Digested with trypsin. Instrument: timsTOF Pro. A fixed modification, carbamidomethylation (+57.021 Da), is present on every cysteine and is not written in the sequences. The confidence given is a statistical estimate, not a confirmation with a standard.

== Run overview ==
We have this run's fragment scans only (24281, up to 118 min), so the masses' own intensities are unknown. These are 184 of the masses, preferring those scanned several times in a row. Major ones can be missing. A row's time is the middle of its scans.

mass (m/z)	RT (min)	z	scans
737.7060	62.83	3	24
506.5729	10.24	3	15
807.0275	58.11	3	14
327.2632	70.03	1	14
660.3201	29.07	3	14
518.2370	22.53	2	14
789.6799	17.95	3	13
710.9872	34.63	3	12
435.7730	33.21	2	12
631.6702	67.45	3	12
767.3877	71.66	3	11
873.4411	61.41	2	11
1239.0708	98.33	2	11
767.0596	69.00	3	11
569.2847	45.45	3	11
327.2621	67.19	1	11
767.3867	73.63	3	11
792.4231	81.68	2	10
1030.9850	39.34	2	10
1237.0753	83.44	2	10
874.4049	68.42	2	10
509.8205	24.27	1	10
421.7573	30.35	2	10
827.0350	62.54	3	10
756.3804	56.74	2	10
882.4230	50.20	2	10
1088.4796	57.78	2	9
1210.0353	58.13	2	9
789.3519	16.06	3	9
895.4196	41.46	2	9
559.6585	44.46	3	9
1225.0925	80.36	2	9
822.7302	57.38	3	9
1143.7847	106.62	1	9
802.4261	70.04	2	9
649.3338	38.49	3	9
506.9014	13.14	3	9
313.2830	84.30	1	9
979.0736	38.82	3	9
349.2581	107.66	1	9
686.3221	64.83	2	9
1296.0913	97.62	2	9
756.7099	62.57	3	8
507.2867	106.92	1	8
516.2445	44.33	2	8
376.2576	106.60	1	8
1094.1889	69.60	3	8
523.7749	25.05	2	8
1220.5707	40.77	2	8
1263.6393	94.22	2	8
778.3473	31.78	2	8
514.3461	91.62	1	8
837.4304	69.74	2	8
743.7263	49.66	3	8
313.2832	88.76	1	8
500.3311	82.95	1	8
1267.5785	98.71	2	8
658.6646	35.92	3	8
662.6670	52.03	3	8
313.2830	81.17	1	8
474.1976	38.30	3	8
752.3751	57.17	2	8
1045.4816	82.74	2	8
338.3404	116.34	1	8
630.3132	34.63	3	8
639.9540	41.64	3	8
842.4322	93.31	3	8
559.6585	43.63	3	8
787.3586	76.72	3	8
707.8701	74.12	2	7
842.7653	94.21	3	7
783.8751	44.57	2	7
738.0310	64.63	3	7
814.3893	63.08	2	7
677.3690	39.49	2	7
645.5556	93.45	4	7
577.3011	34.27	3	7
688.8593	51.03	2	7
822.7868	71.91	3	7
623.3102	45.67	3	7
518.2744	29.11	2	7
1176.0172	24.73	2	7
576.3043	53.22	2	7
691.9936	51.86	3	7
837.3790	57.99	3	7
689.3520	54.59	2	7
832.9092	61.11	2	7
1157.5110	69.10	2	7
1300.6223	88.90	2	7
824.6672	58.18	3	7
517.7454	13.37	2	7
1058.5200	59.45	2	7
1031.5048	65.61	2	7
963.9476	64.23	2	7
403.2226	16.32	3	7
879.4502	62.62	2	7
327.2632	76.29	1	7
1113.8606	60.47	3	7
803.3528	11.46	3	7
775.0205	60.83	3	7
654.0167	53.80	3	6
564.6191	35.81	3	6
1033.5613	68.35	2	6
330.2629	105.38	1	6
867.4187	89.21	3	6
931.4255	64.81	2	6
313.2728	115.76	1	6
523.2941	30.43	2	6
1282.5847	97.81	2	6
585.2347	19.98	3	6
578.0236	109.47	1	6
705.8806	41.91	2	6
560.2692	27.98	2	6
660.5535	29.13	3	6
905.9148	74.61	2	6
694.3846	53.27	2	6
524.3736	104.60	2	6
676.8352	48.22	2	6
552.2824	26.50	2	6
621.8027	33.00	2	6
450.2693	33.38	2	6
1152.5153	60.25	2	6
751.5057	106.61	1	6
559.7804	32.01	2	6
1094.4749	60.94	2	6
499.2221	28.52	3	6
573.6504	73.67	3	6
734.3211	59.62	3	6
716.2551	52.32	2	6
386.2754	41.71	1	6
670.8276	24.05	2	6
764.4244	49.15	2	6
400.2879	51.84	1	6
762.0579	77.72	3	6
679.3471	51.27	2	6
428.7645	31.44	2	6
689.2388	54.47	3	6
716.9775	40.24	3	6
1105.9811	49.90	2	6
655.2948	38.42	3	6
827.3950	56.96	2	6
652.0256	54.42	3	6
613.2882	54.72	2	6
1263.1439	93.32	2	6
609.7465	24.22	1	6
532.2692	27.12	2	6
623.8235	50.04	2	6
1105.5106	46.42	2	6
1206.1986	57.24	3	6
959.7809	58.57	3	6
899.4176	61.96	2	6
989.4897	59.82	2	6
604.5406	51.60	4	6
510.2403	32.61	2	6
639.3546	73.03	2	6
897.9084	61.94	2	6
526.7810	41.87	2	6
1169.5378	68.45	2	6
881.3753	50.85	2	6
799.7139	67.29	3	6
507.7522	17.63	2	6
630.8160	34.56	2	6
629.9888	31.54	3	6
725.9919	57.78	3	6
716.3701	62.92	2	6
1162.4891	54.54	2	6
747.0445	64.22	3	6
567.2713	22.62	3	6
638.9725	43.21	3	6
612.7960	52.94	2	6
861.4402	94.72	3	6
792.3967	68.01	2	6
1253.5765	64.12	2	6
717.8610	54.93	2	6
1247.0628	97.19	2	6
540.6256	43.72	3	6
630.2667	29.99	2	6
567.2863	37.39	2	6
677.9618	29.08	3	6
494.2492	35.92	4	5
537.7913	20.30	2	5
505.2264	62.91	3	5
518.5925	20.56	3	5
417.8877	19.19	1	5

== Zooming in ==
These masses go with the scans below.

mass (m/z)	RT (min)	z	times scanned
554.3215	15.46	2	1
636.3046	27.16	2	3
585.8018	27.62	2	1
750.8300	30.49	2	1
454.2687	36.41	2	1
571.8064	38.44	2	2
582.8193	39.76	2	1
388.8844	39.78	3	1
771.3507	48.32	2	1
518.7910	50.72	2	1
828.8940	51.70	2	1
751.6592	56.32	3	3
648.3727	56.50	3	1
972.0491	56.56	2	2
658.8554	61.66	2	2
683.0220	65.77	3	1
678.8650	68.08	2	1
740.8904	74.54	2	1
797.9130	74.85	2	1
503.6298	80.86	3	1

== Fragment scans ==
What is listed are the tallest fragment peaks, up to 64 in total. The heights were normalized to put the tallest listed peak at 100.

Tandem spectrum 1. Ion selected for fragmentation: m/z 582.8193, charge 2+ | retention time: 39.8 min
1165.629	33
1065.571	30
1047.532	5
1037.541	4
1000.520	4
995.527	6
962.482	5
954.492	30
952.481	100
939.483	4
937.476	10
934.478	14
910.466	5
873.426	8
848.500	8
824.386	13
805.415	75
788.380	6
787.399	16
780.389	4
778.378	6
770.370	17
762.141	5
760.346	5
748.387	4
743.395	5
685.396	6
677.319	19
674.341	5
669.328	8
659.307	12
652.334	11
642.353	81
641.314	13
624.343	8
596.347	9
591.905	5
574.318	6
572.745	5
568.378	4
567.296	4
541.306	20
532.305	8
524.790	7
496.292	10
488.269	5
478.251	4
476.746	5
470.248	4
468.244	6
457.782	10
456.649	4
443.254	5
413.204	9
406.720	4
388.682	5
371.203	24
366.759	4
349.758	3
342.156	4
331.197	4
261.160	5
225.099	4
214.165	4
Ranking:
1. VLFYTGLSHK (0.99)
Fragment assignments:
1165.629	33 = ?
1065.571	30 = y_9
1047.532	5 = ?
1037.541	4 = ?
1000.520	4 = b_9-H2O
995.527	6 = ?
962.482	5 = ?
954.492	30 = ?
952.481	100 = y_8
939.483	4 = ?
937.476	10 = ?
934.478	14 = y_8-H2O
910.466	5 = ?
873.426	8 = ?
848.500	8 = ?
824.386	13 = ?
805.415	75 = y_7
788.380	6 = y_7-NH3
787.399	16 = y_7-H2O
780.389	4 = ?
778.378	6 = ?
770.370	17 = ?
762.141	5 = ?
760.346	5 = ?
748.387	4 = ?
743.395	5 = ?
685.396	6 = ?
677.319	19 = ?
674.341	5 = ?
669.328	8 = ?
659.307	12 = ?
652.334	11 = ?
642.353	81 = y_6
641.314	13 = ?
624.343	8 = b_5
596.347	9 = ?
591.905	5 = ?
574.318	6 = ?
572.745	5 = ?
568.378	4 = ?
567.296	4 = ?
541.306	20 = y_5
532.305	8 = ?
524.790	7 = ?
496.292	10 = ?
488.269	5 = ?
478.251	4 = ?
476.746	5 = y_8 2+
470.248	4 = ?
468.244	6 = ?
457.782	10 = ?
456.649	4 = ?
443.254	5 = ?
413.204	9 = ?
406.720	4 = ?
388.682	5 = ?
371.203	24 = y_3
366.759	4 = ?
349.758	3 = ?
342.156	4 = ?
331.197	4 = ?
261.160	5 = internal LF
225.099	4 = internal SH
214.165	4 = ?

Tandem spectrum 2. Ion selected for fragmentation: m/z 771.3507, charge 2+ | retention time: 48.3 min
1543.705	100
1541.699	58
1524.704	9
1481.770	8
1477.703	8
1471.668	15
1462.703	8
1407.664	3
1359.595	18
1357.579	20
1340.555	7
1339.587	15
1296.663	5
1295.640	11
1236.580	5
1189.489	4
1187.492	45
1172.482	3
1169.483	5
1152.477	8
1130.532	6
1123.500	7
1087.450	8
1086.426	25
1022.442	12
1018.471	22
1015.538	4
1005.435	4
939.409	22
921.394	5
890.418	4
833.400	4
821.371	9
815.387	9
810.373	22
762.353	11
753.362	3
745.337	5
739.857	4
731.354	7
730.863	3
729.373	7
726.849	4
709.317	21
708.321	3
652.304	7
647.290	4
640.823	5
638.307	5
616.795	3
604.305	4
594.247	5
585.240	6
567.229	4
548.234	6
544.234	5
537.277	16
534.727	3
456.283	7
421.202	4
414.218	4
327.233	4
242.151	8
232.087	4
Ranking:
1. ALGLTM[Oxidation]ETGDFGGTR (0.90)
Fragment assignments:
1543.705	100 = ?
1541.699	58 = ?
1524.704	9 = ?
1481.770	8 = ?
1477.703	8 = ?
1471.668	15 = ?
1462.703	8 = ?
1407.664	3 = ?
1359.595	18 = ?
1357.579	20 = y_13
1340.555	7 = y_13-NH3
1339.587	15 = y_13-H2O
1296.663	5 = ?
1295.640	11 = ?
1236.580	5 = y_12-CH4SO
1189.489	4 = ?
1187.492	45 = y_11
1172.482	3 = ?
1169.483	5 = y_11-H2O
1152.477	8 = ?
1130.532	6 = ?
1123.500	7 = y_11-CH4SO
1087.450	8 = ?
1086.426	25 = y_10
1022.442	12 = y_10-CH4SO
1018.471	22 = ?
1015.538	4 = ?
1005.435	4 = b_10
939.409	22 = y_9
921.394	5 = y_9-H2O
890.418	4 = b_9
833.400	4 = b_8
821.371	9 = ?
815.387	9 = b_8-H2O
810.373	22 = y_8
762.353	11 = precursor-H2O 2+
753.362	3 = ?
745.337	5 = ?
739.857	4 = ?
731.354	7 = ?
730.863	3 = ?
729.373	7 = ?
726.849	4 = y_14-H2O 2+
709.317	21 = y_7
708.321	3 = ?
652.304	7 = y_6
647.290	4 = ?
640.823	5 = ?
638.307	5 = ?
616.795	3 = ?
604.305	4 = ?
594.247	5 = y_11 2+
585.240	6 = y_11-H2O 2+
567.229	4 = ?
548.234	6 = ?
544.234	5 = ?
537.277	16 = y_5
534.727	3 = y_10-H2O 2+
456.283	7 = b_5
421.202	4 = ?
414.218	4 = ?
327.233	4 = ?
242.151	8 = b_3
232.087	4 = ?

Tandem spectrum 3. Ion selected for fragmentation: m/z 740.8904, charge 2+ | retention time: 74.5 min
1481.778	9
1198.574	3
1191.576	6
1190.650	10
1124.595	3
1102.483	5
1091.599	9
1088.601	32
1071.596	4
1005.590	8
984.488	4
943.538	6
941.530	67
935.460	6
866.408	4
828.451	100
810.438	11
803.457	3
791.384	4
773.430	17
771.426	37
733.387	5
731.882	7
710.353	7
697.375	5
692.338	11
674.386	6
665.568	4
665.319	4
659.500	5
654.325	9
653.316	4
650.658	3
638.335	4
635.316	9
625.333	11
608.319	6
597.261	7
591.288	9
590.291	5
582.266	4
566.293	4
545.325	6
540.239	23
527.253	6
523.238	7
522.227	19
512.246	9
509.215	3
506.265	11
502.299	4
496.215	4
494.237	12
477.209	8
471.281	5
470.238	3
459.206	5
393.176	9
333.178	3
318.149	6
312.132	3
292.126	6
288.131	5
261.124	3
Ranking:
1. SGFTFIGPTADVIR (0.99)
Fragment assignments:
1481.778	9 = ?
1198.574	3 = ?
1191.576	6 = ?
1190.650	10 = ?
1124.595	3 = ?
1102.483	5 = ?
1091.599	9 = ?
1088.601	32 = y_10
1071.596	4 = y_10-NH3
1005.590	8 = ?
984.488	4 = ?
943.538	6 = ?
941.530	67 = y_9
935.460	6 = ?
866.408	4 = ?
828.451	100 = y_8
810.438	11 = y_8-H2O
803.457	3 = ?
791.384	4 = ?
773.430	17 = ?
771.426	37 = y_7
733.387	5 = ?
731.882	7 = precursor-H2O 2+
710.353	7 = b_7
697.375	5 = y_13 2+
692.338	11 = b_7-H2O
674.386	6 = y_6
665.568	4 = ?
665.319	4 = ?
659.500	5 = ?
654.325	9 = ?
653.316	4 = b_6
650.658	3 = ?
638.335	4 = ?
635.316	9 = b_6-H2O
625.333	11 = a_6
608.319	6 = ?
597.261	7 = ?
591.288	9 = ?
590.291	5 = ?
582.266	4 = ?
566.293	4 = ?
545.325	6 = ?
540.239	23 = b_5
527.253	6 = ?
523.238	7 = ?
522.227	19 = b_5-H2O
512.246	9 = a_5
509.215	3 = ?
506.265	11 = ?
502.299	4 = y_4
496.215	4 = ?
494.237	12 = ?
477.209	8 = ?
471.281	5 = y_9 2+
470.238	3 = ?
459.206	5 = ?
393.176	9 = b_4
333.178	3 = ?
318.149	6 = ?
312.132	3 = ?
292.126	6 = b_3
288.131	5 = ?
261.124	3 = ?

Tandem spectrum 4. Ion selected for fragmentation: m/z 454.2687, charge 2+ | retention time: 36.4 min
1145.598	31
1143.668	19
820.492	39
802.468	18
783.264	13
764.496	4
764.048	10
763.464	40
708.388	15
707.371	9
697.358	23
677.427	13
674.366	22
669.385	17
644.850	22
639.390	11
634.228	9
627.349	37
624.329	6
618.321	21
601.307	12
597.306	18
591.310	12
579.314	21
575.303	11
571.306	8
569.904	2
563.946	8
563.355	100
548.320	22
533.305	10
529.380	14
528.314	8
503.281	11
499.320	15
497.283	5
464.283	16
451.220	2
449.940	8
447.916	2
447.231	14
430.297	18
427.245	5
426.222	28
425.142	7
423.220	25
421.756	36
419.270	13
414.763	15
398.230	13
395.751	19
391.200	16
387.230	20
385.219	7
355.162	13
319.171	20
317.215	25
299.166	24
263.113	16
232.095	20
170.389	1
Ranking:
1. SGSLVFVAK (0.99)
Fragment assignments:
1145.598	31 = ?
1143.668	19 = ?
820.492	39 = y_8
802.468	18 = y_8-H2O
783.264	13 = ?
764.496	4 = ?
764.048	10 = ?
763.464	40 = y_7
708.388	15 = ?
707.371	9 = ?
697.358	23 = ?
677.427	13 = ?
674.366	22 = ?
669.385	17 = ?
644.850	22 = ?
639.390	11 = ?
634.228	9 = ?
627.349	37 = ?
624.329	6 = ?
618.321	21 = ?
601.307	12 = ?
597.306	18 = ?
591.310	12 = b_6
579.314	21 = ?
575.303	11 = ?
571.306	8 = ?
569.904	2 = ?
563.946	8 = ?
563.355	100 = y_5
548.320	22 = ?
533.305	10 = ?
529.380	14 = ?
528.314	8 = ?
503.281	11 = ?
499.320	15 = ?
497.283	5 = ?
464.283	16 = y_4
451.220	2 = ?
449.940	8 = ?
447.916	2 = ?
447.231	14 = ?
430.297	18 = ?
427.245	5 = ?
426.222	28 = ?
425.142	7 = ?
423.220	25 = ?
421.756	36 = ?
419.270	13 = ?
414.763	15 = ?
398.230	13 = ?
395.751	19 = ?
391.200	16 = ?
387.230	20 = ?
385.219	7 = ?
355.162	13 = ?
319.171	20 = ?
317.215	25 = y_3
299.166	24 = ?
263.113	16 = ?
232.095	20 = b_3
170.389	1 = ?

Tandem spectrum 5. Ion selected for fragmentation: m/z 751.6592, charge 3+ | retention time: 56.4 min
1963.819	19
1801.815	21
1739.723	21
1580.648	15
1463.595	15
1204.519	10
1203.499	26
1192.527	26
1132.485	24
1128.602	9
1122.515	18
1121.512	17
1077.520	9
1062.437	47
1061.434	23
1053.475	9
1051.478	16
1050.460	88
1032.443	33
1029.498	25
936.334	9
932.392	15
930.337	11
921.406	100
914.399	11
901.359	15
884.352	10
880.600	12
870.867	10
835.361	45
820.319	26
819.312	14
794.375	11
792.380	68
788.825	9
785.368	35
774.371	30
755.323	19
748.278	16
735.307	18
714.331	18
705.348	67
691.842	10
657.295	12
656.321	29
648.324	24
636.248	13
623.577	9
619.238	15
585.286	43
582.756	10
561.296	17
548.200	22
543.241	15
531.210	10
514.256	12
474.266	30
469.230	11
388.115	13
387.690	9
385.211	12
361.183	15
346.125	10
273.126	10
Ranking:
1. AAELEAAEEM[Oxidation]AAEESGSSLDAR (0.99)
Fragment assignments:
1963.819	19 = y_19-H2O
1801.815	21 = ?
1739.723	21 = y_17
1580.648	15 = y_15-NH3
1463.595	15 = ?
1204.519	10 = ?
1203.499	26 = b_12
1192.527	26 = y_12
1132.485	24 = b_11
1128.602	9 = ?
1122.515	18 = y_11 isotope
1121.512	17 = y_11
1077.520	9 = ?
1062.437	47 = ?
1061.434	23 = b_10
1053.475	9 = ?
1051.478	16 = ?
1050.460	88 = y_10
1032.443	33 = y_10-H2O
1029.498	25 = ?
936.334	9 = ?
932.392	15 = ?
930.337	11 = ?
921.406	100 = y_9
914.399	11 = b_9
901.359	15 = ?
884.352	10 = ?
880.600	12 = ?
870.867	10 = ?
835.361	45 = ?
820.319	26 = ?
819.312	14 = ?
794.375	11 = ?
792.380	68 = y_8
788.825	9 = ?
785.368	35 = b_8
774.371	30 = y_8-H2O
755.323	19 = ?
748.278	16 = ?
735.307	18 = ?
714.331	18 = ?
705.348	67 = y_7
691.842	10 = ?
657.295	12 = ?
656.321	29 = b_7
648.324	24 = y_6
636.248	13 = ?
623.577	9 = ?
619.238	15 = ?
585.286	43 = b_6
582.756	10 = ?
561.296	17 = y_5
548.200	22 = ?
543.241	15 = ?
531.210	10 = ?
514.256	12 = b_5
474.266	30 = y_4
469.230	11 = ?
388.115	13 = ?
387.690	9 = y_8-H2O 2+
385.211	12 = b_4
361.183	15 = y_3
346.125	10 = internal EES
273.126	10 = ?

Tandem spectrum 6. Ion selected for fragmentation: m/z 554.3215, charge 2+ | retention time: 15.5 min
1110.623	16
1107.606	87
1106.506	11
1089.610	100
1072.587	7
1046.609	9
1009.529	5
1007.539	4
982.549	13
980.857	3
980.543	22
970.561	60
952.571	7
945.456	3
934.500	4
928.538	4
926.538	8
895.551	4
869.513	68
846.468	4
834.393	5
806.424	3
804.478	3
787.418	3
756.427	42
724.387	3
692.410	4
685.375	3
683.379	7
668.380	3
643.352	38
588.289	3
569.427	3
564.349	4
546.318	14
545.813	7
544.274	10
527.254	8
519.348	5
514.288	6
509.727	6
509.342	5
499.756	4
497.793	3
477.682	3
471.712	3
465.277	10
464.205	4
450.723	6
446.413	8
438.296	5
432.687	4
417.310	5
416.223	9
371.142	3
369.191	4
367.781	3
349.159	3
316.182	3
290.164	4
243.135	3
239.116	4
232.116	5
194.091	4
Ranking:
1. HTIIVQPGSR (0.90)
Fragment assignments:
1110.623	16 = ?
1107.606	87 = ?
1106.506	11 = ?
1089.610	100 = ?
1072.587	7 = ?
1046.609	9 = ?
1009.529	5 = ?
1007.539	4 = ?
982.549	13 = ?
980.857	3 = ?
980.543	22 = ?
970.561	60 = y_9
952.571	7 = y_9-H2O
945.456	3 = ?
934.500	4 = ?
928.538	4 = ?
926.538	8 = ?
895.551	4 = ?
869.513	68 = y_8
846.468	4 = b_8
834.393	5 = ?
806.424	3 = ?
804.478	3 = ?
787.418	3 = ?
756.427	42 = y_7
724.387	3 = ?
692.410	4 = b_6
685.375	3 = ?
683.379	7 = ?
668.380	3 = ?
643.352	38 = y_6
588.289	3 = ?
569.427	3 = ?
564.349	4 = b_5
546.318	14 = ?
545.813	7 = precursor-NH3 2+
544.274	10 = y_5
527.254	8 = y_5-NH3
519.348	5 = ?
514.288	6 = ?
509.727	6 = ?
509.342	5 = ?
499.756	4 = ?
497.793	3 = ?
477.682	3 = ?
471.712	3 = ?
465.277	10 = b_4
464.205	4 = ?
450.723	6 = ?
446.413	8 = ?
438.296	5 = ?
432.687	4 = ?
417.310	5 = ?
416.223	9 = y_4
371.142	3 = ?
369.191	4 = ?
367.781	3 = ?
349.159	3 = ?
316.182	3 = ?
290.164	4 = ?
243.135	3 = ?
239.116	4 = b_2
232.116	5 = ?
194.091	4 = ?

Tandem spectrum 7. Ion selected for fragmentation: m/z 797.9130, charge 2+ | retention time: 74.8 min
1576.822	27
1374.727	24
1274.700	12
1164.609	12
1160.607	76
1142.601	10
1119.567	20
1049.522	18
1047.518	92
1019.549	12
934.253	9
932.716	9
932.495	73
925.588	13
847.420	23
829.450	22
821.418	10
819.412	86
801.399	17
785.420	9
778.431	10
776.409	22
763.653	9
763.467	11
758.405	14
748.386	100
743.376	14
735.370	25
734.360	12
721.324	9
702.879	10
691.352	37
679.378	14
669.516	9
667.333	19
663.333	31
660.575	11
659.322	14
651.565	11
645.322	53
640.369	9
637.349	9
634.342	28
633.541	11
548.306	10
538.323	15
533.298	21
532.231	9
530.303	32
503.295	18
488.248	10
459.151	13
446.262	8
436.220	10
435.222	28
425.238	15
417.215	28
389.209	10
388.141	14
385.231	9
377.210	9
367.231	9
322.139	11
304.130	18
Ranking:
1. GYTILDIAGGTGDLTK (0.99)
Fragment assignments:
1576.822	27 = ?
1374.727	24 = y_14
1274.700	12 = ?
1164.609	12 = ?
1160.607	76 = y_12
1142.601	10 = y_12-H2O
1119.567	20 = b_12
1049.522	18 = ?
1047.518	92 = y_11
1019.549	12 = ?
934.253	9 = ?
932.716	9 = ?
932.495	73 = y_10
925.588	13 = ?
847.420	23 = ?
829.450	22 = b_8-H2O
821.418	10 = ?
819.412	86 = y_9
801.399	17 = y_9-H2O
785.420	9 = ?
778.431	10 = ?
776.409	22 = b_7
763.653	9 = ?
763.467	11 = ?
758.405	14 = b_7-H2O
748.386	100 = y_8
743.376	14 = ?
735.370	25 = ?
734.360	12 = ?
721.324	9 = ?
702.879	10 = ?
691.352	37 = y_7
679.378	14 = ?
669.516	9 = ?
667.333	19 = ?
663.333	31 = b_6
660.575	11 = ?
659.322	14 = ?
651.565	11 = ?
645.322	53 = b_6-H2O
640.369	9 = ?
637.349	9 = y_13 2+
634.342	28 = y_6
633.541	11 = ?
548.306	10 = b_5
538.323	15 = ?
533.298	21 = y_5
532.231	9 = ?
530.303	32 = b_5-H2O
503.295	18 = ?
488.248	10 = ?
459.151	13 = ?
446.262	8 = ?
436.220	10 = ?
435.222	28 = b_4
425.238	15 = ?
417.215	28 = b_4-H2O
389.209	10 = ?
388.141	14 = ?
385.231	9 = ?
377.210	9 = ?
367.231	9 = ?
322.139	11 = b_3
304.130	18 = b_3-H2O

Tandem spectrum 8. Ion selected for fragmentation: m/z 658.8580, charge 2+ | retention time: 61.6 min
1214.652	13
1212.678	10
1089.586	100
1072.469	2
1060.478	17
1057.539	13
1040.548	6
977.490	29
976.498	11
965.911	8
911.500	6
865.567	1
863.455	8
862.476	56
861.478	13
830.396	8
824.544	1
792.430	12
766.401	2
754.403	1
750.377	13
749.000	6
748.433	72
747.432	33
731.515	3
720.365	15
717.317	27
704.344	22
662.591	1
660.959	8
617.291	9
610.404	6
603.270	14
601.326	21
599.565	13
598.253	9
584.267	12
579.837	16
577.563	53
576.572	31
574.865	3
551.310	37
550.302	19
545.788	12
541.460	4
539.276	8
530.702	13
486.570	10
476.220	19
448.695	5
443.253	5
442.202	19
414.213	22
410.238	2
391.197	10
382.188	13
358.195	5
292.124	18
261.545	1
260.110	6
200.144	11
Ranking:
1. NLLNDPVYQLK (0.99)
Fragment assignments:
1214.652	13 = ?
1212.678	10 = ?
1089.586	100 = y_9
1072.469	2 = ?
1060.478	17 = ?
1057.539	13 = b_9
1040.548	6 = ?
977.490	29 = ?
976.498	11 = y_8
965.911	8 = ?
911.500	6 = ?
865.567	1 = ?
863.455	8 = ?
862.476	56 = y_7
861.478	13 = ?
830.396	8 = ?
824.544	1 = ?
792.430	12 = ?
766.401	2 = b_7
754.403	1 = ?
750.377	13 = ?
749.000	6 = ?
748.433	72 = ?
747.432	33 = y_6
731.515	3 = ?
720.365	15 = ?
717.317	27 = ?
704.344	22 = ?
662.591	1 = ?
660.959	8 = ?
617.291	9 = ?
610.404	6 = ?
603.270	14 = ?
601.326	21 = internal PVYQL
599.565	13 = ?
598.253	9 = ?
584.267	12 = ?
579.837	16 = ?
577.563	53 = ?
576.572	31 = ?
574.865	3 = ?
551.310	37 = y_4
550.302	19 = ?
545.788	12 = ?
541.460	4 = ?
539.276	8 = ?
530.702	13 = ?
486.570	10 = ?
476.220	19 = ?
448.695	5 = ?
443.253	5 = ?
442.202	19 = ?
414.213	22 = ?
410.238	2 = ?
391.197	10 = ?
382.188	13 = ?
358.195	5 = ?
292.124	18 = ?
261.545	1 = ?
260.110	6 = ?
200.144	11 = ?

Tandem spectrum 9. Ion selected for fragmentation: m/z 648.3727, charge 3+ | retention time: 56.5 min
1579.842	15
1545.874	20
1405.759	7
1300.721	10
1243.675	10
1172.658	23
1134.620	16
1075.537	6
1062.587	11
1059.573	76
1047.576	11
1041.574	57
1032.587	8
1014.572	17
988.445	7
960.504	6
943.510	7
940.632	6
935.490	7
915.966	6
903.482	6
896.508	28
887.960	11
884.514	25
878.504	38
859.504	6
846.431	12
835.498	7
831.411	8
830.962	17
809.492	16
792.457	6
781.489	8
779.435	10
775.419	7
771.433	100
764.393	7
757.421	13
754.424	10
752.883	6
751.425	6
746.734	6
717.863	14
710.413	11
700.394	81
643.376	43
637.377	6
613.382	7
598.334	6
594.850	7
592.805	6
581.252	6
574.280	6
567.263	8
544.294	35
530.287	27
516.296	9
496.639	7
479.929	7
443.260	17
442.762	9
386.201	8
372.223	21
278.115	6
Ranking:
1. ANVTKPVVSYIAGVTAPAGK (0.99)
Fragment assignments:
1579.842	15 = ?
1545.874	20 = ?
1405.759	7 = ?
1300.721	10 = b_13
1243.675	10 = b_12
1172.658	23 = b_11
1134.620	16 = y_12
1075.537	6 = ?
1062.587	11 = ?
1059.573	76 = b_10
1047.576	11 = y_11
1041.574	57 = b_10-H2O
1032.587	8 = ?
1014.572	17 = ?
988.445	7 = ?
960.504	6 = ?
943.510	7 = ?
940.632	6 = ?
935.490	7 = ?
915.966	6 = ?
903.482	6 = ?
896.508	28 = b_9
887.960	11 = ?
884.514	25 = y_10
878.504	38 = b_9-H2O
859.504	6 = ?
846.431	12 = ?
835.498	7 = ?
831.411	8 = ?
830.962	17 = ?
809.492	16 = b_8
792.457	6 = b_8-NH3
781.489	8 = a_8
779.435	10 = y_16 2+
775.419	7 = ?
771.433	100 = y_9
764.393	7 = ?
757.421	13 = ?
754.424	10 = ?
752.883	6 = ?
751.425	6 = ?
746.734	6 = ?
717.863	14 = ?
710.413	11 = b_7
700.394	81 = y_8
643.376	43 = y_7
637.377	6 = ?
613.382	7 = ?
598.334	6 = ?
594.850	7 = ?
592.805	6 = ?
581.252	6 = ?
574.280	6 = ?
567.263	8 = ?
544.294	35 = ?
530.287	27 = b_10 2+
516.296	9 = ?
496.639	7 = ?
479.929	7 = ?
443.260	17 = y_5
442.762	9 = y_10 2+
386.201	8 = b_4
372.223	21 = y_4
278.115	6 = ?

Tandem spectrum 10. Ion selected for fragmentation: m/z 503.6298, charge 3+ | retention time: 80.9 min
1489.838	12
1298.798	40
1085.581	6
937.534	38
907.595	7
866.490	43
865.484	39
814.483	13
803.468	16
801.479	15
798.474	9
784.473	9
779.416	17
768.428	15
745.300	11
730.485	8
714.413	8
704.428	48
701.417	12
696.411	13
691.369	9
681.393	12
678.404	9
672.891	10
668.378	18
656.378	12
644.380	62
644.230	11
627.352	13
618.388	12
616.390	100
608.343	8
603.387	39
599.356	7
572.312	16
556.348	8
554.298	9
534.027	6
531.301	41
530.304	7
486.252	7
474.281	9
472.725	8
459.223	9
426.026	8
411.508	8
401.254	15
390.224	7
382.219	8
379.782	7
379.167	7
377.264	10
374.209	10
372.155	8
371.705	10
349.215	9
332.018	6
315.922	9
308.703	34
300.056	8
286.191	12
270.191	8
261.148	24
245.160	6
Ranking:
1. FGIRGIPTLM[Oxidation]LFK (0.99)
Fragment assignments:
1489.838	12 = ?
1298.798	40 = ?
1085.581	6 = b_10-NH3
937.534	38 = ?
907.595	7 = ?
866.490	43 = y_7 isotope
865.484	39 = y_7
814.483	13 = ?
803.468	16 = ?
801.479	15 = y_7-CH4SO
798.474	9 = ?
784.473	9 = ?
779.416	17 = ?
768.428	15 = y_6
745.300	11 = ?
730.485	8 = ?
714.413	8 = ?
704.428	48 = y_6-CH4SO
701.417	12 = ?
696.411	13 = ?
691.369	9 = ?
681.393	12 = y_12 2+
678.404	9 = ?
672.891	10 = y_12-NH3 2+
668.378	18 = ?
656.378	12 = ?
644.380	62 = b_6
644.230	11 = ?
627.352	13 = b_6-NH3
618.388	12 = ?
616.390	100 = a_6
608.343	8 = b_11 2+
603.387	39 = y_5-CH4SO
599.356	7 = ?
572.312	16 = internal PTLM[Oxidation]L
556.348	8 = ?
554.298	9 = y_4
534.027	6 = ?
531.301	41 = b_5
530.304	7 = ?
486.252	7 = ?
474.281	9 = b_4
472.725	8 = ?
459.223	9 = internal PTLM[Oxidation]
426.026	8 = ?
411.508	8 = ?
401.254	15 = ?
390.224	7 = ?
382.219	8 = ?
379.782	7 = ?
379.167	7 = ?
377.264	10 = ?
374.209	10 = internal LM[Oxidation]L
372.155	8 = ?
371.705	10 = ?
349.215	9 = ?
332.018	6 = ?
315.922	9 = ?
308.703	34 = ?
300.056	8 = ?
286.191	12 = ?
270.191	8 = ?
261.148	24 = ?
245.160	6 = ?

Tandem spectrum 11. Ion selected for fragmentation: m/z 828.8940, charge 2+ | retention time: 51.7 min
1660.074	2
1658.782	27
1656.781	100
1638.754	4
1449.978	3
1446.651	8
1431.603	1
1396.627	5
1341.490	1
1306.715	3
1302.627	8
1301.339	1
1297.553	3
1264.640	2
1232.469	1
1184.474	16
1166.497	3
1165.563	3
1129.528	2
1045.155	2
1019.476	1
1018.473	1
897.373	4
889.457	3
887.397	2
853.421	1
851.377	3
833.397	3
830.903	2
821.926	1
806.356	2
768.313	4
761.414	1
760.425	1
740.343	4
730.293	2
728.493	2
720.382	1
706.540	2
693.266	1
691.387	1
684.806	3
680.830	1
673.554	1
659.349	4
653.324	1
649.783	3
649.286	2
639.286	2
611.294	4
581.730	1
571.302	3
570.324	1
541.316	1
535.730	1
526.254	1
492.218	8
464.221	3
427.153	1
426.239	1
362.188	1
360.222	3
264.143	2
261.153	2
Ranking:
1. [Gln->pyro-Glu]-QVSGHFEETADLVNK (0.99)
Fragment assignments:
1660.074	2 = ?
1658.782	27 = ?
1656.781	100 = precursor
1638.754	4 = ?
1449.978	3 = ?
1446.651	8 = ?
1431.603	1 = ?
1396.627	5 = b_13
1341.490	1 = ?
1306.715	3 = ?
1302.627	8 = y_11
1301.339	1 = ?
1297.553	3 = b_12
1264.640	2 = ?
1232.469	1 = ?
1184.474	16 = b_11
1166.497	3 = ?
1165.563	3 = y_10
1129.528	2 = ?
1045.155	2 = ?
1019.476	1 = ?
1018.473	1 = ?
897.373	4 = b_8
889.457	3 = y_8
887.397	2 = ?
853.421	1 = ?
851.377	3 = ?
833.397	3 = ?
830.903	2 = ?
821.926	1 = ?
806.356	2 = ?
768.313	4 = ?
761.414	1 = ?
760.425	1 = y_7
740.343	4 = ?
730.293	2 = ?
728.493	2 = ?
720.382	1 = ?
706.540	2 = ?
693.266	1 = ?
691.387	1 = ?
684.806	3 = ?
680.830	1 = ?
673.554	1 = ?
659.349	4 = ?
653.324	1 = ?
649.783	3 = ?
649.286	2 = b_12 2+
639.286	2 = b_6
611.294	4 = a_6
581.730	1 = ?
571.302	3 = y_5-NH3
570.324	1 = y_5-H2O
541.316	1 = ?
535.730	1 = ?
526.254	1 = ?
492.218	8 = b_5
464.221	3 = a_5
427.153	1 = ?
426.239	1 = ?
362.188	1 = ?
360.222	3 = y_3
264.143	2 = ?
261.153	2 = y_2

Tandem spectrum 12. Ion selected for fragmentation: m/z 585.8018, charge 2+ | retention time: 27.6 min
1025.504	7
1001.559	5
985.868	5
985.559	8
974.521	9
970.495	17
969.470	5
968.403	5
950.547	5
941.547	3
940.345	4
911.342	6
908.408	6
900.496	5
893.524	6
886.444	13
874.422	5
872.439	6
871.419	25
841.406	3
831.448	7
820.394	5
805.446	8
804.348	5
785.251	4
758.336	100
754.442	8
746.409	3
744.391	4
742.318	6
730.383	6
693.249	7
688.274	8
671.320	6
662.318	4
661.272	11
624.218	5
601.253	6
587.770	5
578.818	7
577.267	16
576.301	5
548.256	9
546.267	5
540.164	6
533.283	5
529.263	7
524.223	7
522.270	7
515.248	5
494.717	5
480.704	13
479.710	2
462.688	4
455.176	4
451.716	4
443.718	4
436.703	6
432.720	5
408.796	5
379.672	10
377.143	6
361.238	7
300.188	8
Ranking:
1. TVVIPDENQR (0.90)
Fragment assignments:
1025.504	7 = ?
1001.559	5 = ?
985.868	5 = ?
985.559	8 = ?
974.521	9 = ?
970.495	17 = y_8
969.470	5 = ?
968.403	5 = ?
950.547	5 = ?
941.547	3 = ?
940.345	4 = ?
911.342	6 = ?
908.408	6 = ?
900.496	5 = ?
893.524	6 = ?
886.444	13 = ?
874.422	5 = ?
872.439	6 = ?
871.419	25 = y_7
841.406	3 = ?
831.448	7 = ?
820.394	5 = ?
805.446	8 = ?
804.348	5 = ?
785.251	4 = ?
758.336	100 = y_6
754.442	8 = ?
746.409	3 = ?
744.391	4 = ?
742.318	6 = ?
730.383	6 = ?
693.249	7 = ?
688.274	8 = ?
671.320	6 = ?
662.318	4 = ?
661.272	11 = ?
624.218	5 = ?
601.253	6 = ?
587.770	5 = ?
578.818	7 = ?
577.267	16 = ?
576.301	5 = ?
548.256	9 = ?
546.267	5 = y_4
540.164	6 = ?
533.283	5 = ?
529.263	7 = ?
524.223	7 = ?
522.270	7 = ?
515.248	5 = ?
494.717	5 = ?
480.704	13 = ?
479.710	2 = ?
462.688	4 = ?
455.176	4 = ?
451.716	4 = ?
443.718	4 = ?
436.703	6 = ?
432.720	5 = ?
408.796	5 = ?
379.672	10 = y_6 2+
377.143	6 = ?
361.238	7 = ?
300.188	8 = b_3

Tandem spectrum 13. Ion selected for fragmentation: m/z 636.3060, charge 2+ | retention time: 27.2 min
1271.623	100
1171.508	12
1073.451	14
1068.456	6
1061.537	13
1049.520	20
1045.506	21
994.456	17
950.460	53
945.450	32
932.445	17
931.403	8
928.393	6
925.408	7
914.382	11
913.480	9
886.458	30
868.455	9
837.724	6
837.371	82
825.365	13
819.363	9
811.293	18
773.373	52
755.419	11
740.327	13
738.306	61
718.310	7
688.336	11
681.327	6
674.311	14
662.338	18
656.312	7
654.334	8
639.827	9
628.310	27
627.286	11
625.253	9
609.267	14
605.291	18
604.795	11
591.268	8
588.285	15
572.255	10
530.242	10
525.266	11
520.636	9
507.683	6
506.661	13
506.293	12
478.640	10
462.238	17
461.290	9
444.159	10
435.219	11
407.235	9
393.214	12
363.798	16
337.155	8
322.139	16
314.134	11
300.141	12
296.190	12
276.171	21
Ranking:
1. TGYLVEM[Oxidation]GETR (0.90)
Fragment assignments:
1271.623	100 = ?
1171.508	12 = ?
1073.451	14 = ?
1068.456	6 = ?
1061.537	13 = ?
1049.520	20 = y_9-CH4SO
1045.506	21 = ?
994.456	17 = ?
950.460	53 = y_8
945.450	32 = ?
932.445	17 = y_8-H2O
931.403	8 = ?
928.393	6 = ?
925.408	7 = ?
914.382	11 = ?
913.480	9 = ?
886.458	30 = y_8-CH4SO
868.455	9 = ?
837.724	6 = ?
837.371	82 = y_7
825.365	13 = ?
819.363	9 = y_7-H2O
811.293	18 = ?
773.373	52 = y_7-CH4SO
755.419	11 = ?
740.327	13 = ?
738.306	61 = y_6
718.310	7 = ?
688.336	11 = ?
681.327	6 = ?
674.311	14 = y_6-CH4SO
662.338	18 = ?
656.312	7 = ?
654.334	8 = ?
639.827	9 = ?
628.310	27 = ?
627.286	11 = precursor-H2O 2+
625.253	9 = ?
609.267	14 = y_5
605.291	18 = ?
604.795	11 = ?
591.268	8 = ?
588.285	15 = ?
572.255	10 = ?
530.242	10 = ?
525.266	11 = ?
520.636	9 = ?
507.683	6 = ?
506.661	13 = ?
506.293	12 = ?
478.640	10 = ?
462.238	17 = y_4
461.290	9 = ?
444.159	10 = ?
435.219	11 = b_4
407.235	9 = ?
393.214	12 = ?
363.798	16 = ?
337.155	8 = ?
322.139	16 = b_3
314.134	11 = ?
300.141	12 = ?
296.190	12 = ?
276.171	21 = y_2

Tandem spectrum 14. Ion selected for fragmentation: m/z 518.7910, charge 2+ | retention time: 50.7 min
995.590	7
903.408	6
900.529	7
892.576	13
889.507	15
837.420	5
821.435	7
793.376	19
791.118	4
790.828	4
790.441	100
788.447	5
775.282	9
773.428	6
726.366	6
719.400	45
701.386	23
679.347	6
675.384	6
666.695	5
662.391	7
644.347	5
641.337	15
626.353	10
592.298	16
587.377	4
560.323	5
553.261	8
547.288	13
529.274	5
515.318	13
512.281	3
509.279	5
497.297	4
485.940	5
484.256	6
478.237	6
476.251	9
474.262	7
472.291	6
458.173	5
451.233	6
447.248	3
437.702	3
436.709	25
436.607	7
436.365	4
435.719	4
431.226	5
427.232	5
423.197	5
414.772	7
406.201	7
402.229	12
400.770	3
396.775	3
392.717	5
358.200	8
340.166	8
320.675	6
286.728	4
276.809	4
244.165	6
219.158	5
Ranking:
1. FVAGFIGTPK (0.99)
Fragment assignments:
995.590	7 = ?
903.408	6 = ?
900.529	7 = ?
892.576	13 = ?
889.507	15 = y_9
837.420	5 = ?
821.435	7 = ?
793.376	19 = ?
791.118	4 = ?
790.828	4 = ?
790.441	100 = y_8
788.447	5 = ?
775.282	9 = ?
773.428	6 = y_8-NH3
726.366	6 = ?
719.400	45 = y_7
701.386	23 = y_7-H2O
679.347	6 = ?
675.384	6 = ?
666.695	5 = ?
662.391	7 = y_6
644.347	5 = ?
641.337	15 = ?
626.353	10 = ?
592.298	16 = ?
587.377	4 = ?
560.323	5 = ?
553.261	8 = ?
547.288	13 = ?
529.274	5 = ?
515.318	13 = y_5
512.281	3 = ?
509.279	5 = ?
497.297	4 = y_5-H2O
485.940	5 = ?
484.256	6 = ?
478.237	6 = ?
476.251	9 = ?
474.262	7 = ?
472.291	6 = ?
458.173	5 = ?
451.233	6 = ?
447.248	3 = ?
437.702	3 = ?
436.709	25 = ?
436.607	7 = ?
436.365	4 = ?
435.719	4 = ?
431.226	5 = ?
427.232	5 = ?
423.197	5 = ?
414.772	7 = ?
406.201	7 = ?
402.229	12 = y_4
400.770	3 = ?
396.775	3 = ?
392.717	5 = ?
358.200	8 = ?
340.166	8 = ?
320.675	6 = ?
286.728	4 = ?
276.809	4 = ?
244.165	6 = y_2
219.158	5 = ?

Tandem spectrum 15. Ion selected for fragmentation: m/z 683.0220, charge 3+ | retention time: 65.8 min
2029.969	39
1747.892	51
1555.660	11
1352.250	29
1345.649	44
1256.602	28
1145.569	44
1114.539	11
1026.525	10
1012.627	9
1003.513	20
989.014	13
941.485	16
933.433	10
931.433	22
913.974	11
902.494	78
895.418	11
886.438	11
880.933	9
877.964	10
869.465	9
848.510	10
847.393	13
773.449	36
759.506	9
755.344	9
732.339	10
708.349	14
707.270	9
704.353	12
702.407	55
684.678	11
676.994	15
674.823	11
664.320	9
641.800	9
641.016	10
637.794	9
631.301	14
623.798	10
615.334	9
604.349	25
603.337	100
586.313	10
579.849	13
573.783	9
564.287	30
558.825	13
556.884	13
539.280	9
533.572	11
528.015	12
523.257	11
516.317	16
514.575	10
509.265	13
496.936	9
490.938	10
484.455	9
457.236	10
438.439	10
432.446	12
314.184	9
Ranking:
1. ADIDSKTEALTEAVSGLAQK (0.90)
Fragment assignments:
2029.969	39 = ?
1747.892	51 = y_17
1555.660	11 = ?
1352.250	29 = ?
1345.649	44 = b_13
1256.602	28 = b_12-H2O
1145.569	44 = b_11
1114.539	11 = ?
1026.525	10 = b_10-H2O
1012.627	9 = ?
1003.513	20 = ?
989.014	13 = ?
941.485	16 = ?
933.433	10 = ?
931.433	22 = b_9
913.974	11 = ?
902.494	78 = y_9
895.418	11 = ?
886.438	11 = ?
880.933	9 = ?
877.964	10 = ?
869.465	9 = ?
848.510	10 = ?
847.393	13 = ?
773.449	36 = y_8
759.506	9 = ?
755.344	9 = ?
732.339	10 = ?
708.349	14 = ?
707.270	9 = ?
704.353	12 = ?
702.407	55 = y_7
684.678	11 = ?
676.994	15 = ?
674.823	11 = ?
664.320	9 = b_13-H2O 2+
641.800	9 = ?
641.016	10 = ?
637.794	9 = ?
631.301	14 = ?
623.798	10 = ?
615.334	9 = ?
604.349	25 = ?
603.337	100 = y_6
586.313	10 = y_6-NH3
579.849	13 = ?
573.783	9 = ?
564.287	30 = b_11-H2O 2+
558.825	13 = y_11 2+
556.884	13 = ?
539.280	9 = ?
533.572	11 = ?
528.015	12 = ?
523.257	11 = ?
516.317	16 = y_5
514.575	10 = ?
509.265	13 = ?
496.936	9 = ?
490.938	10 = ?
484.455	9 = ?
457.236	10 = ?
438.439	10 = ?
432.446	12 = ?
314.184	9 = ?

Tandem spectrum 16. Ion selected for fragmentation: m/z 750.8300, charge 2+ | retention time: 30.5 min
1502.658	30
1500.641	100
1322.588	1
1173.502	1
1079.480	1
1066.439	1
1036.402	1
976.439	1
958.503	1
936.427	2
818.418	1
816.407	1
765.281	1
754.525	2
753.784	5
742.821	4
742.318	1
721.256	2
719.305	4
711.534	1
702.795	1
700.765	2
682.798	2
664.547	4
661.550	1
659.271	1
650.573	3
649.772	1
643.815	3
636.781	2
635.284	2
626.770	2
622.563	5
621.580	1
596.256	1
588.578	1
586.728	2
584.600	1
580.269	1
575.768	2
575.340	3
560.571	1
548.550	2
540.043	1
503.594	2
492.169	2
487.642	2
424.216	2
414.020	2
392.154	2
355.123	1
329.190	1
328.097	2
Ranking: no reliable match

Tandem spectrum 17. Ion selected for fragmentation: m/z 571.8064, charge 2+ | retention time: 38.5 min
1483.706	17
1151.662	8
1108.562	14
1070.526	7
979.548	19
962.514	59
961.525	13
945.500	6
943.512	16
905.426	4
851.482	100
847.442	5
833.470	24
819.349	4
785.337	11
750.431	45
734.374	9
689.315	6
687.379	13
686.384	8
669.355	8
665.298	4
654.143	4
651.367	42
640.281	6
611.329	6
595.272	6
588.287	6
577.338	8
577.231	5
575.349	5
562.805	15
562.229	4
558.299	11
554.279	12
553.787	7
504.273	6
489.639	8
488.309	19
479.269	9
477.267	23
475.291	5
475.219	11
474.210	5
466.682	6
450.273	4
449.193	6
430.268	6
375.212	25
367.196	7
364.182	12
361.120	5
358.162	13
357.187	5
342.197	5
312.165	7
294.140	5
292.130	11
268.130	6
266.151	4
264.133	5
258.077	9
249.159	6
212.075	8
Ranking:
1. YQTVYLVEK (0.99)
Fragment assignments:
1483.706	17 = ?
1151.662	8 = ?
1108.562	14 = ?
1070.526	7 = ?
979.548	19 = y_8
962.514	59 = y_8-NH3
961.525	13 = y_8-H2O
945.500	6 = ?
943.512	16 = ?
905.426	4 = ?
851.482	100 = y_7
847.442	5 = ?
833.470	24 = y_7-H2O
819.349	4 = ?
785.337	11 = ?
750.431	45 = y_6
734.374	9 = ?
689.315	6 = ?
687.379	13 = ?
686.384	8 = ?
669.355	8 = ?
665.298	4 = ?
654.143	4 = ?
651.367	42 = y_5
640.281	6 = ?
611.329	6 = ?
595.272	6 = ?
588.287	6 = ?
577.338	8 = ?
577.231	5 = ?
575.349	5 = ?
562.805	15 = precursor-H2O 2+
562.229	4 = ?
558.299	11 = ?
554.279	12 = ?
553.787	7 = ?
504.273	6 = ?
489.639	8 = ?
488.309	19 = y_4
479.269	9 = ?
477.267	23 = internal TVYL
475.291	5 = internal VYLV
475.219	11 = b_4-NH3
474.210	5 = ?
466.682	6 = ?
450.273	4 = ?
449.193	6 = ?
430.268	6 = ?
375.212	25 = ?
367.196	7 = ?
364.182	12 = ?
361.120	5 = ?
358.162	13 = ?
357.187	5 = ?
342.197	5 = ?
312.165	7 = ?
294.140	5 = ?
292.130	11 = b_2
268.130	6 = ?
266.151	4 = ?
264.133	5 = a_2
258.077	9 = ?
249.159	6 = ?
212.075	8 = ?

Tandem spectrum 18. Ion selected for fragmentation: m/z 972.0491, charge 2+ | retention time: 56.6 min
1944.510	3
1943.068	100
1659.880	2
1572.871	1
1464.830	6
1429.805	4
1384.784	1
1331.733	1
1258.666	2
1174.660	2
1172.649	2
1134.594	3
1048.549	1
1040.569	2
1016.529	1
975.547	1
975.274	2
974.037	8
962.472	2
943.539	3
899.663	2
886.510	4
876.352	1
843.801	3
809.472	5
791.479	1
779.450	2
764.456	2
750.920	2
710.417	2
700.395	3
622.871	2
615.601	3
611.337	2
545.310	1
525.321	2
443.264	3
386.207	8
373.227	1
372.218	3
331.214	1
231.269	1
The same neutral mass as scan 9, at another charge and at about the same time. Shared peaks include scan 9's b_4, b_7, b_11, y_4, y_5, y_8 and y_16 2+.
Ranking:
1. ANVTKPVVSYIAGVTAPAGK (0.90)
Fragment assignments:
1944.510	3 = ?
1943.068	100 = ?
1659.880	2 = ?
1572.871	1 = ?
1464.830	6 = ?
1429.805	4 = y_15
1384.784	1 = ?
1331.733	1 = ?
1258.666	2 = ?
1174.660	2 = ?
1172.649	2 = b_11
1134.594	3 = y_12
1048.549	1 = ?
1040.569	2 = ?
1016.529	1 = ?
975.547	1 = ?
975.274	2 = ?
974.037	8 = ?
962.472	2 = ?
943.539	3 = ?
899.663	2 = ?
886.510	4 = ?
876.352	1 = ?
843.801	3 = ?
809.472	5 = b_8
791.479	1 = b_8-H2O
779.450	2 = y_16 2+
764.456	2 = ?
750.920	2 = b_15 2+
710.417	2 = b_7
700.395	3 = y_8
622.871	2 = ?
615.601	3 = ?
611.337	2 = b_6
545.310	1 = ?
525.321	2 = ?
443.264	3 = y_5
386.207	8 = b_4
373.227	1 = ?
372.218	3 = y_4
331.214	1 = ?
231.269	1 = ?

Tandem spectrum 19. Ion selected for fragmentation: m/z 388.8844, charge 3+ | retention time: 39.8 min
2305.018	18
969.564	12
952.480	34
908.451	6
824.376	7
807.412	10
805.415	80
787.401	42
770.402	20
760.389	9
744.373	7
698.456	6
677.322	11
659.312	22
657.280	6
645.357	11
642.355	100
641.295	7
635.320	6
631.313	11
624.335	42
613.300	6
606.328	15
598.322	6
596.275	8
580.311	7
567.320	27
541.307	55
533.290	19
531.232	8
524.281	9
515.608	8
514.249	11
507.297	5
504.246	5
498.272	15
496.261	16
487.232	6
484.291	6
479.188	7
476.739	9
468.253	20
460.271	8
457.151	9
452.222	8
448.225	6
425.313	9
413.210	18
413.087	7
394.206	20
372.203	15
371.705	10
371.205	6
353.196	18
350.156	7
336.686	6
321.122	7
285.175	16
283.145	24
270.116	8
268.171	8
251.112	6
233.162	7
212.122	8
Same neutral mass as scan 1, at another charge and at about the same time. Shared peaks include that scan's b_5, y_3, y_5, y_6, y_7, y_8 and y_8 2+.
Ranking:
1. VLFYTGLSHK (0.99)
Fragment assignments:
2305.018	18 = ?
969.564	12 = ?
952.480	34 = y_8
908.451	6 = ?
824.376	7 = ?
807.412	10 = ?
805.415	80 = y_7
787.401	42 = y_7-H2O
770.402	20 = ?
760.389	9 = ?
744.373	7 = ?
698.456	6 = ?
677.322	11 = ?
659.312	22 = ?
657.280	6 = ?
645.357	11 = ?
642.355	100 = y_6
641.295	7 = ?
635.320	6 = ?
631.313	11 = ?
624.335	42 = b_5
613.300	6 = ?
606.328	15 = b_5-H2O
598.322	6 = ?
596.275	8 = ?
580.311	7 = ?
567.320	27 = ?
541.307	55 = y_5
533.290	19 = y_9 2+
531.232	8 = ?
524.281	9 = y_5-NH3
515.608	8 = ?
514.249	11 = ?
507.297	5 = ?
504.246	5 = ?
498.272	15 = ?
496.261	16 = ?
487.232	6 = ?
484.291	6 = y_4
479.188	7 = ?
476.739	9 = y_8 2+
468.253	20 = ?
460.271	8 = ?
457.151	9 = ?
452.222	8 = ?
448.225	6 = ?
425.313	9 = ?
413.210	18 = ?
413.087	7 = ?
394.206	20 = y_7-H2O 2+
372.203	15 = ?
371.705	10 = ?
371.205	6 = y_3
353.196	18 = y_3-H2O
350.156	7 = ?
336.686	6 = ?
321.122	7 = ?
285.175	16 = ?
283.145	24 = ?
270.116	8 = ?
268.171	8 = ?
251.112	6 = ?
233.162	7 = ?
212.122	8 = ?

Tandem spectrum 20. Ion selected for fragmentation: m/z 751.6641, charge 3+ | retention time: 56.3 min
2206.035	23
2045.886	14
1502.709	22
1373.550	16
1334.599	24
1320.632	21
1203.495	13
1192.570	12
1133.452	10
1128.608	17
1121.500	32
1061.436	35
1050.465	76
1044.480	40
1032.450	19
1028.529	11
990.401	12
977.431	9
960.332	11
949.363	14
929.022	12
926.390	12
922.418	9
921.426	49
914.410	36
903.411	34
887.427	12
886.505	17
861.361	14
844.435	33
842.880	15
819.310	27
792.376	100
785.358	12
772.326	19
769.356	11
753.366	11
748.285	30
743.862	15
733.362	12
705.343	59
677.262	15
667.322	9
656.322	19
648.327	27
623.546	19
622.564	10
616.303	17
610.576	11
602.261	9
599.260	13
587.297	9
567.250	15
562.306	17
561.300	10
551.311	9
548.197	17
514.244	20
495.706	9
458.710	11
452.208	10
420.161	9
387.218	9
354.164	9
Same precursor as scan 5 and at about the same time. Shared peaks include that scan's b_12, y_5, y_6, y_7, y_8, y_9, y_10 and y_11.
Ranking:
1. AAELEAAEEM[Oxidation]AAEESGSSLDAR (0.99)
Fragment assignments:
2206.035	23 = ?
2045.886	14 = ?
1502.709	22 = ?
1373.550	16 = ?
1334.599	24 = ?
1320.632	21 = ?
1203.495	13 = b_12
1192.570	12 = ?
1133.452	10 = ?
1128.608	17 = ?
1121.500	32 = y_11
1061.436	35 = b_10
1050.465	76 = y_10
1044.480	40 = ?
1032.450	19 = y_10-H2O
1028.529	11 = ?
990.401	12 = ?
977.431	9 = ?
960.332	11 = ?
949.363	14 = ?
929.022	12 = ?
926.390	12 = y_18-NH3 2+
922.418	9 = ?
921.426	49 = y_9
914.410	36 = b_9
903.411	34 = y_9-H2O
887.427	12 = ?
886.505	17 = ?
861.361	14 = y_17-H2O 2+
844.435	33 = ?
842.880	15 = ?
819.310	27 = ?
792.376	100 = y_8
785.358	12 = b_8
772.326	19 = ?
769.356	11 = ?
753.366	11 = ?
748.285	30 = ?
743.862	15 = ?
733.362	12 = ?
705.343	59 = y_7
677.262	15 = ?
667.322	9 = ?
656.322	19 = b_7
648.327	27 = y_6
623.546	19 = ?
622.564	10 = ?
616.303	17 = ?
610.576	11 = ?
602.261	9 = ?
599.260	13 = ?
587.297	9 = ?
567.250	15 = ?
562.306	17 = ?
561.300	10 = y_5
551.311	9 = ?
548.197	17 = ?
514.244	20 = b_5
495.706	9 = ?
458.710	11 = ?
452.208	10 = y_9-H2O 2+
420.161	9 = ?
387.218	9 = ?
354.164	9 = ?

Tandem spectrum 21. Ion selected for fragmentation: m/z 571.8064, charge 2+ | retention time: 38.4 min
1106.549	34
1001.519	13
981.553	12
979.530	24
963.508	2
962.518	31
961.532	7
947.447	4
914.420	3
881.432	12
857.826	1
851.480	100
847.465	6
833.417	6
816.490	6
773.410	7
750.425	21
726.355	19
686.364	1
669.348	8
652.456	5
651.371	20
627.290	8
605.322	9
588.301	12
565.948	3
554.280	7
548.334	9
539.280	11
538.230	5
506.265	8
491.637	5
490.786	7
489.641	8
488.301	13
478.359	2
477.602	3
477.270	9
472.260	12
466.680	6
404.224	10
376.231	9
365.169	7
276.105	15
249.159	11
The same precursor as scan 17 and at about the same time. Recurring here: scan 17's y_4, y_5, y_6, y_7 and y_8.
Ranking:
1. YQTVYLVEK (0.99)
Fragment assignments:
1106.549	34 = ?
1001.519	13 = ?
981.553	12 = ?
979.530	24 = y_8
963.508	2 = ?
962.518	31 = y_8-NH3
961.532	7 = y_8-H2O
947.447	4 = ?
914.420	3 = ?
881.432	12 = ?
857.826	1 = ?
851.480	100 = y_7
847.465	6 = ?
833.417	6 = ?
816.490	6 = ?
773.410	7 = ?
750.425	21 = y_6
726.355	19 = ?
686.364	1 = ?
669.348	8 = ?
652.456	5 = ?
651.371	20 = y_5
627.290	8 = ?
605.322	9 = ?
588.301	12 = ?
565.948	3 = ?
554.280	7 = ?
548.334	9 = ?
539.280	11 = ?
538.230	5 = ?
506.265	8 = ?
491.637	5 = ?
490.786	7 = ?
489.641	8 = ?
488.301	13 = y_4
478.359	2 = ?
477.602	3 = ?
477.270	9 = ?
472.260	12 = ?
466.680	6 = ?
404.224	10 = ?
376.231	9 = ?
365.169	7 = ?
276.105	15 = ?
249.159	11 = ?

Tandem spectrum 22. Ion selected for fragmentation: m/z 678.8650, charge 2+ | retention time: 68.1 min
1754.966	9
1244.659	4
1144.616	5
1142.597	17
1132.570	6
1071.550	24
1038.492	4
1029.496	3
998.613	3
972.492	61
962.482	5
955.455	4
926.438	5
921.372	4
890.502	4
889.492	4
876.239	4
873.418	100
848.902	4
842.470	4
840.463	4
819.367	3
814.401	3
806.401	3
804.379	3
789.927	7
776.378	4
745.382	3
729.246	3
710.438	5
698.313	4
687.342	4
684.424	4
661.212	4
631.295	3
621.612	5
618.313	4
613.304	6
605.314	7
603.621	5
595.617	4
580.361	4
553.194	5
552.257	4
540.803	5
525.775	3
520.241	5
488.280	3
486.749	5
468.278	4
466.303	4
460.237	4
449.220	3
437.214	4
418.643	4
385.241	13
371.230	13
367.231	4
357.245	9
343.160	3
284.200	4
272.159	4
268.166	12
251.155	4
Ranking:
1. ITAVVPYFGYAR (0.99)
Fragment assignments:
1754.966	9 = ?
1244.659	4 = ?
1144.616	5 = ?
1142.597	17 = y_10
1132.570	6 = ?
1071.550	24 = y_9
1038.492	4 = ?
1029.496	3 = ?
998.613	3 = ?
972.492	61 = y_8
962.482	5 = ?
955.455	4 = y_8-NH3
926.438	5 = ?
921.372	4 = ?
890.502	4 = ?
889.492	4 = ?
876.239	4 = ?
873.418	100 = y_7
848.902	4 = ?
842.470	4 = ?
840.463	4 = ?
819.367	3 = ?
814.401	3 = ?
806.401	3 = ?
804.379	3 = ?
789.927	7 = ?
776.378	4 = y_6
745.382	3 = ?
729.246	3 = ?
710.438	5 = ?
698.313	4 = ?
687.342	4 = ?
684.424	4 = ?
661.212	4 = ?
631.295	3 = ?
621.612	5 = ?
618.313	4 = ?
613.304	6 = y_5
605.314	7 = ?
603.621	5 = ?
595.617	4 = ?
580.361	4 = ?
553.194	5 = ?
552.257	4 = ?
540.803	5 = ?
525.775	3 = ?
520.241	5 = ?
488.280	3 = ?
486.749	5 = y_8 2+
468.278	4 = ?
466.303	4 = b_5-H2O
460.237	4 = ?
449.220	3 = y_4-NH3
437.214	4 = y_7 2+
418.643	4 = ?
385.241	13 = b_4
371.230	13 = internal TAVV
367.231	4 = b_4-H2O
357.245	9 = a_4
343.160	3 = ?
284.200	4 = ?
272.159	4 = internal TAV
268.166	12 = b_3-H2O
251.155	4 = ?

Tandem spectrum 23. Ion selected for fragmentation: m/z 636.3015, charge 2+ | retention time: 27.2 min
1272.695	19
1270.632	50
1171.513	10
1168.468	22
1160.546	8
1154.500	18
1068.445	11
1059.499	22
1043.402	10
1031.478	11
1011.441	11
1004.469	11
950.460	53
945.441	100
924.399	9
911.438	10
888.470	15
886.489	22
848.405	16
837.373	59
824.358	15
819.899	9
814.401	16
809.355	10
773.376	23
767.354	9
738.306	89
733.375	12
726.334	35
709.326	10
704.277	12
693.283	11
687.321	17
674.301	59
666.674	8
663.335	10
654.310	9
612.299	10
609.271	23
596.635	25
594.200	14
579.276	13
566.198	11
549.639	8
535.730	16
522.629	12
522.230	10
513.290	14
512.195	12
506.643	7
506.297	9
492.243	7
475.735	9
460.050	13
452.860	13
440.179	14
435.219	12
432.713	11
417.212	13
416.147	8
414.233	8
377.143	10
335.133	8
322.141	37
Same precursor as scan 13 and at about the same time. Shared peaks include that scan's b_3, b_4, y_5, y_6, y_7 and y_8.
Ranking:
1. TGYLVEM[Oxidation]GETR (0.90)
Fragment assignments:
1272.695	19 = ?
1270.632	50 = ?
1171.513	10 = ?
1168.468	22 = ?
1160.546	8 = ?
1154.500	18 = ?
1068.445	11 = ?
1059.499	22 = ?
1043.402	10 = ?
1031.478	11 = ?
1011.441	11 = ?
1004.469	11 = ?
950.460	53 = y_8
945.441	100 = ?
924.399	9 = ?
911.438	10 = ?
888.470	15 = ?
886.489	22 = ?
848.405	16 = ?
837.373	59 = y_7
824.358	15 = ?
819.899	9 = ?
814.401	16 = ?
809.355	10 = ?
773.376	23 = y_7-CH4SO
767.354	9 = ?
738.306	89 = y_6
733.375	12 = ?
726.334	35 = ?
709.326	10 = ?
704.277	12 = ?
693.283	11 = ?
687.321	17 = ?
674.301	59 = ?
666.674	8 = ?
663.335	10 = b_6
654.310	9 = ?
612.299	10 = ?
609.271	23 = y_5
596.635	25 = ?
594.200	14 = ?
579.276	13 = ?
566.198	11 = ?
549.639	8 = ?
535.730	16 = ?
522.629	12 = ?
522.230	10 = ?
513.290	14 = ?
512.195	12 = ?
506.643	7 = ?
506.297	9 = ?
492.243	7 = ?
475.735	9 = y_8 2+
460.050	13 = ?
452.860	13 = ?
440.179	14 = ?
435.219	12 = b_4
432.713	11 = ?
417.212	13 = b_4-H2O
416.147	8 = ?
414.233	8 = ?
377.143	10 = ?
335.133	8 = ?
322.141	37 = b_3

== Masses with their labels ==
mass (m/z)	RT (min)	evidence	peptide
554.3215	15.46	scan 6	HTIIVQPGSR
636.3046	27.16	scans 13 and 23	TGYLVEM[Oxidation]GETR
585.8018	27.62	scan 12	TVVIPDENQR
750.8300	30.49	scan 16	unassigned
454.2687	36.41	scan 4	SGSLVFVAK
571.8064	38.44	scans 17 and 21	YQTVYLVEK
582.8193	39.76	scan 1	VLFYTGLSHK
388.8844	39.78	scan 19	VLFYTGLSHK
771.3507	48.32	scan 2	ALGLTM[Oxidation]ETGDFGGTR
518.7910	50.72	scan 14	FVAGFIGTPK
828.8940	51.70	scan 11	[Gln->pyro-Glu]-QVSGHFEETADLVNK
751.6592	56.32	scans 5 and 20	AAELEAAEEM[Oxidation]AAEESGSSLDAR
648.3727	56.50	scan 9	ANVTKPVVSYIAGVTAPAGK
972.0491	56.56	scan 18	ANVTKPVVSYIAGVTAPAGK
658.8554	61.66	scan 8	NLLNDPVYQLK
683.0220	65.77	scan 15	ADIDSKTEALTEAVSGLAQK
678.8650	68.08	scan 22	ITAVVPYFGYAR
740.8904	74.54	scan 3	SGFTFIGPTADVIR
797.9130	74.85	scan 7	GYTILDIAGGTGDLTK
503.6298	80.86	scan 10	FGIRGIPTLM[Oxidation]LFK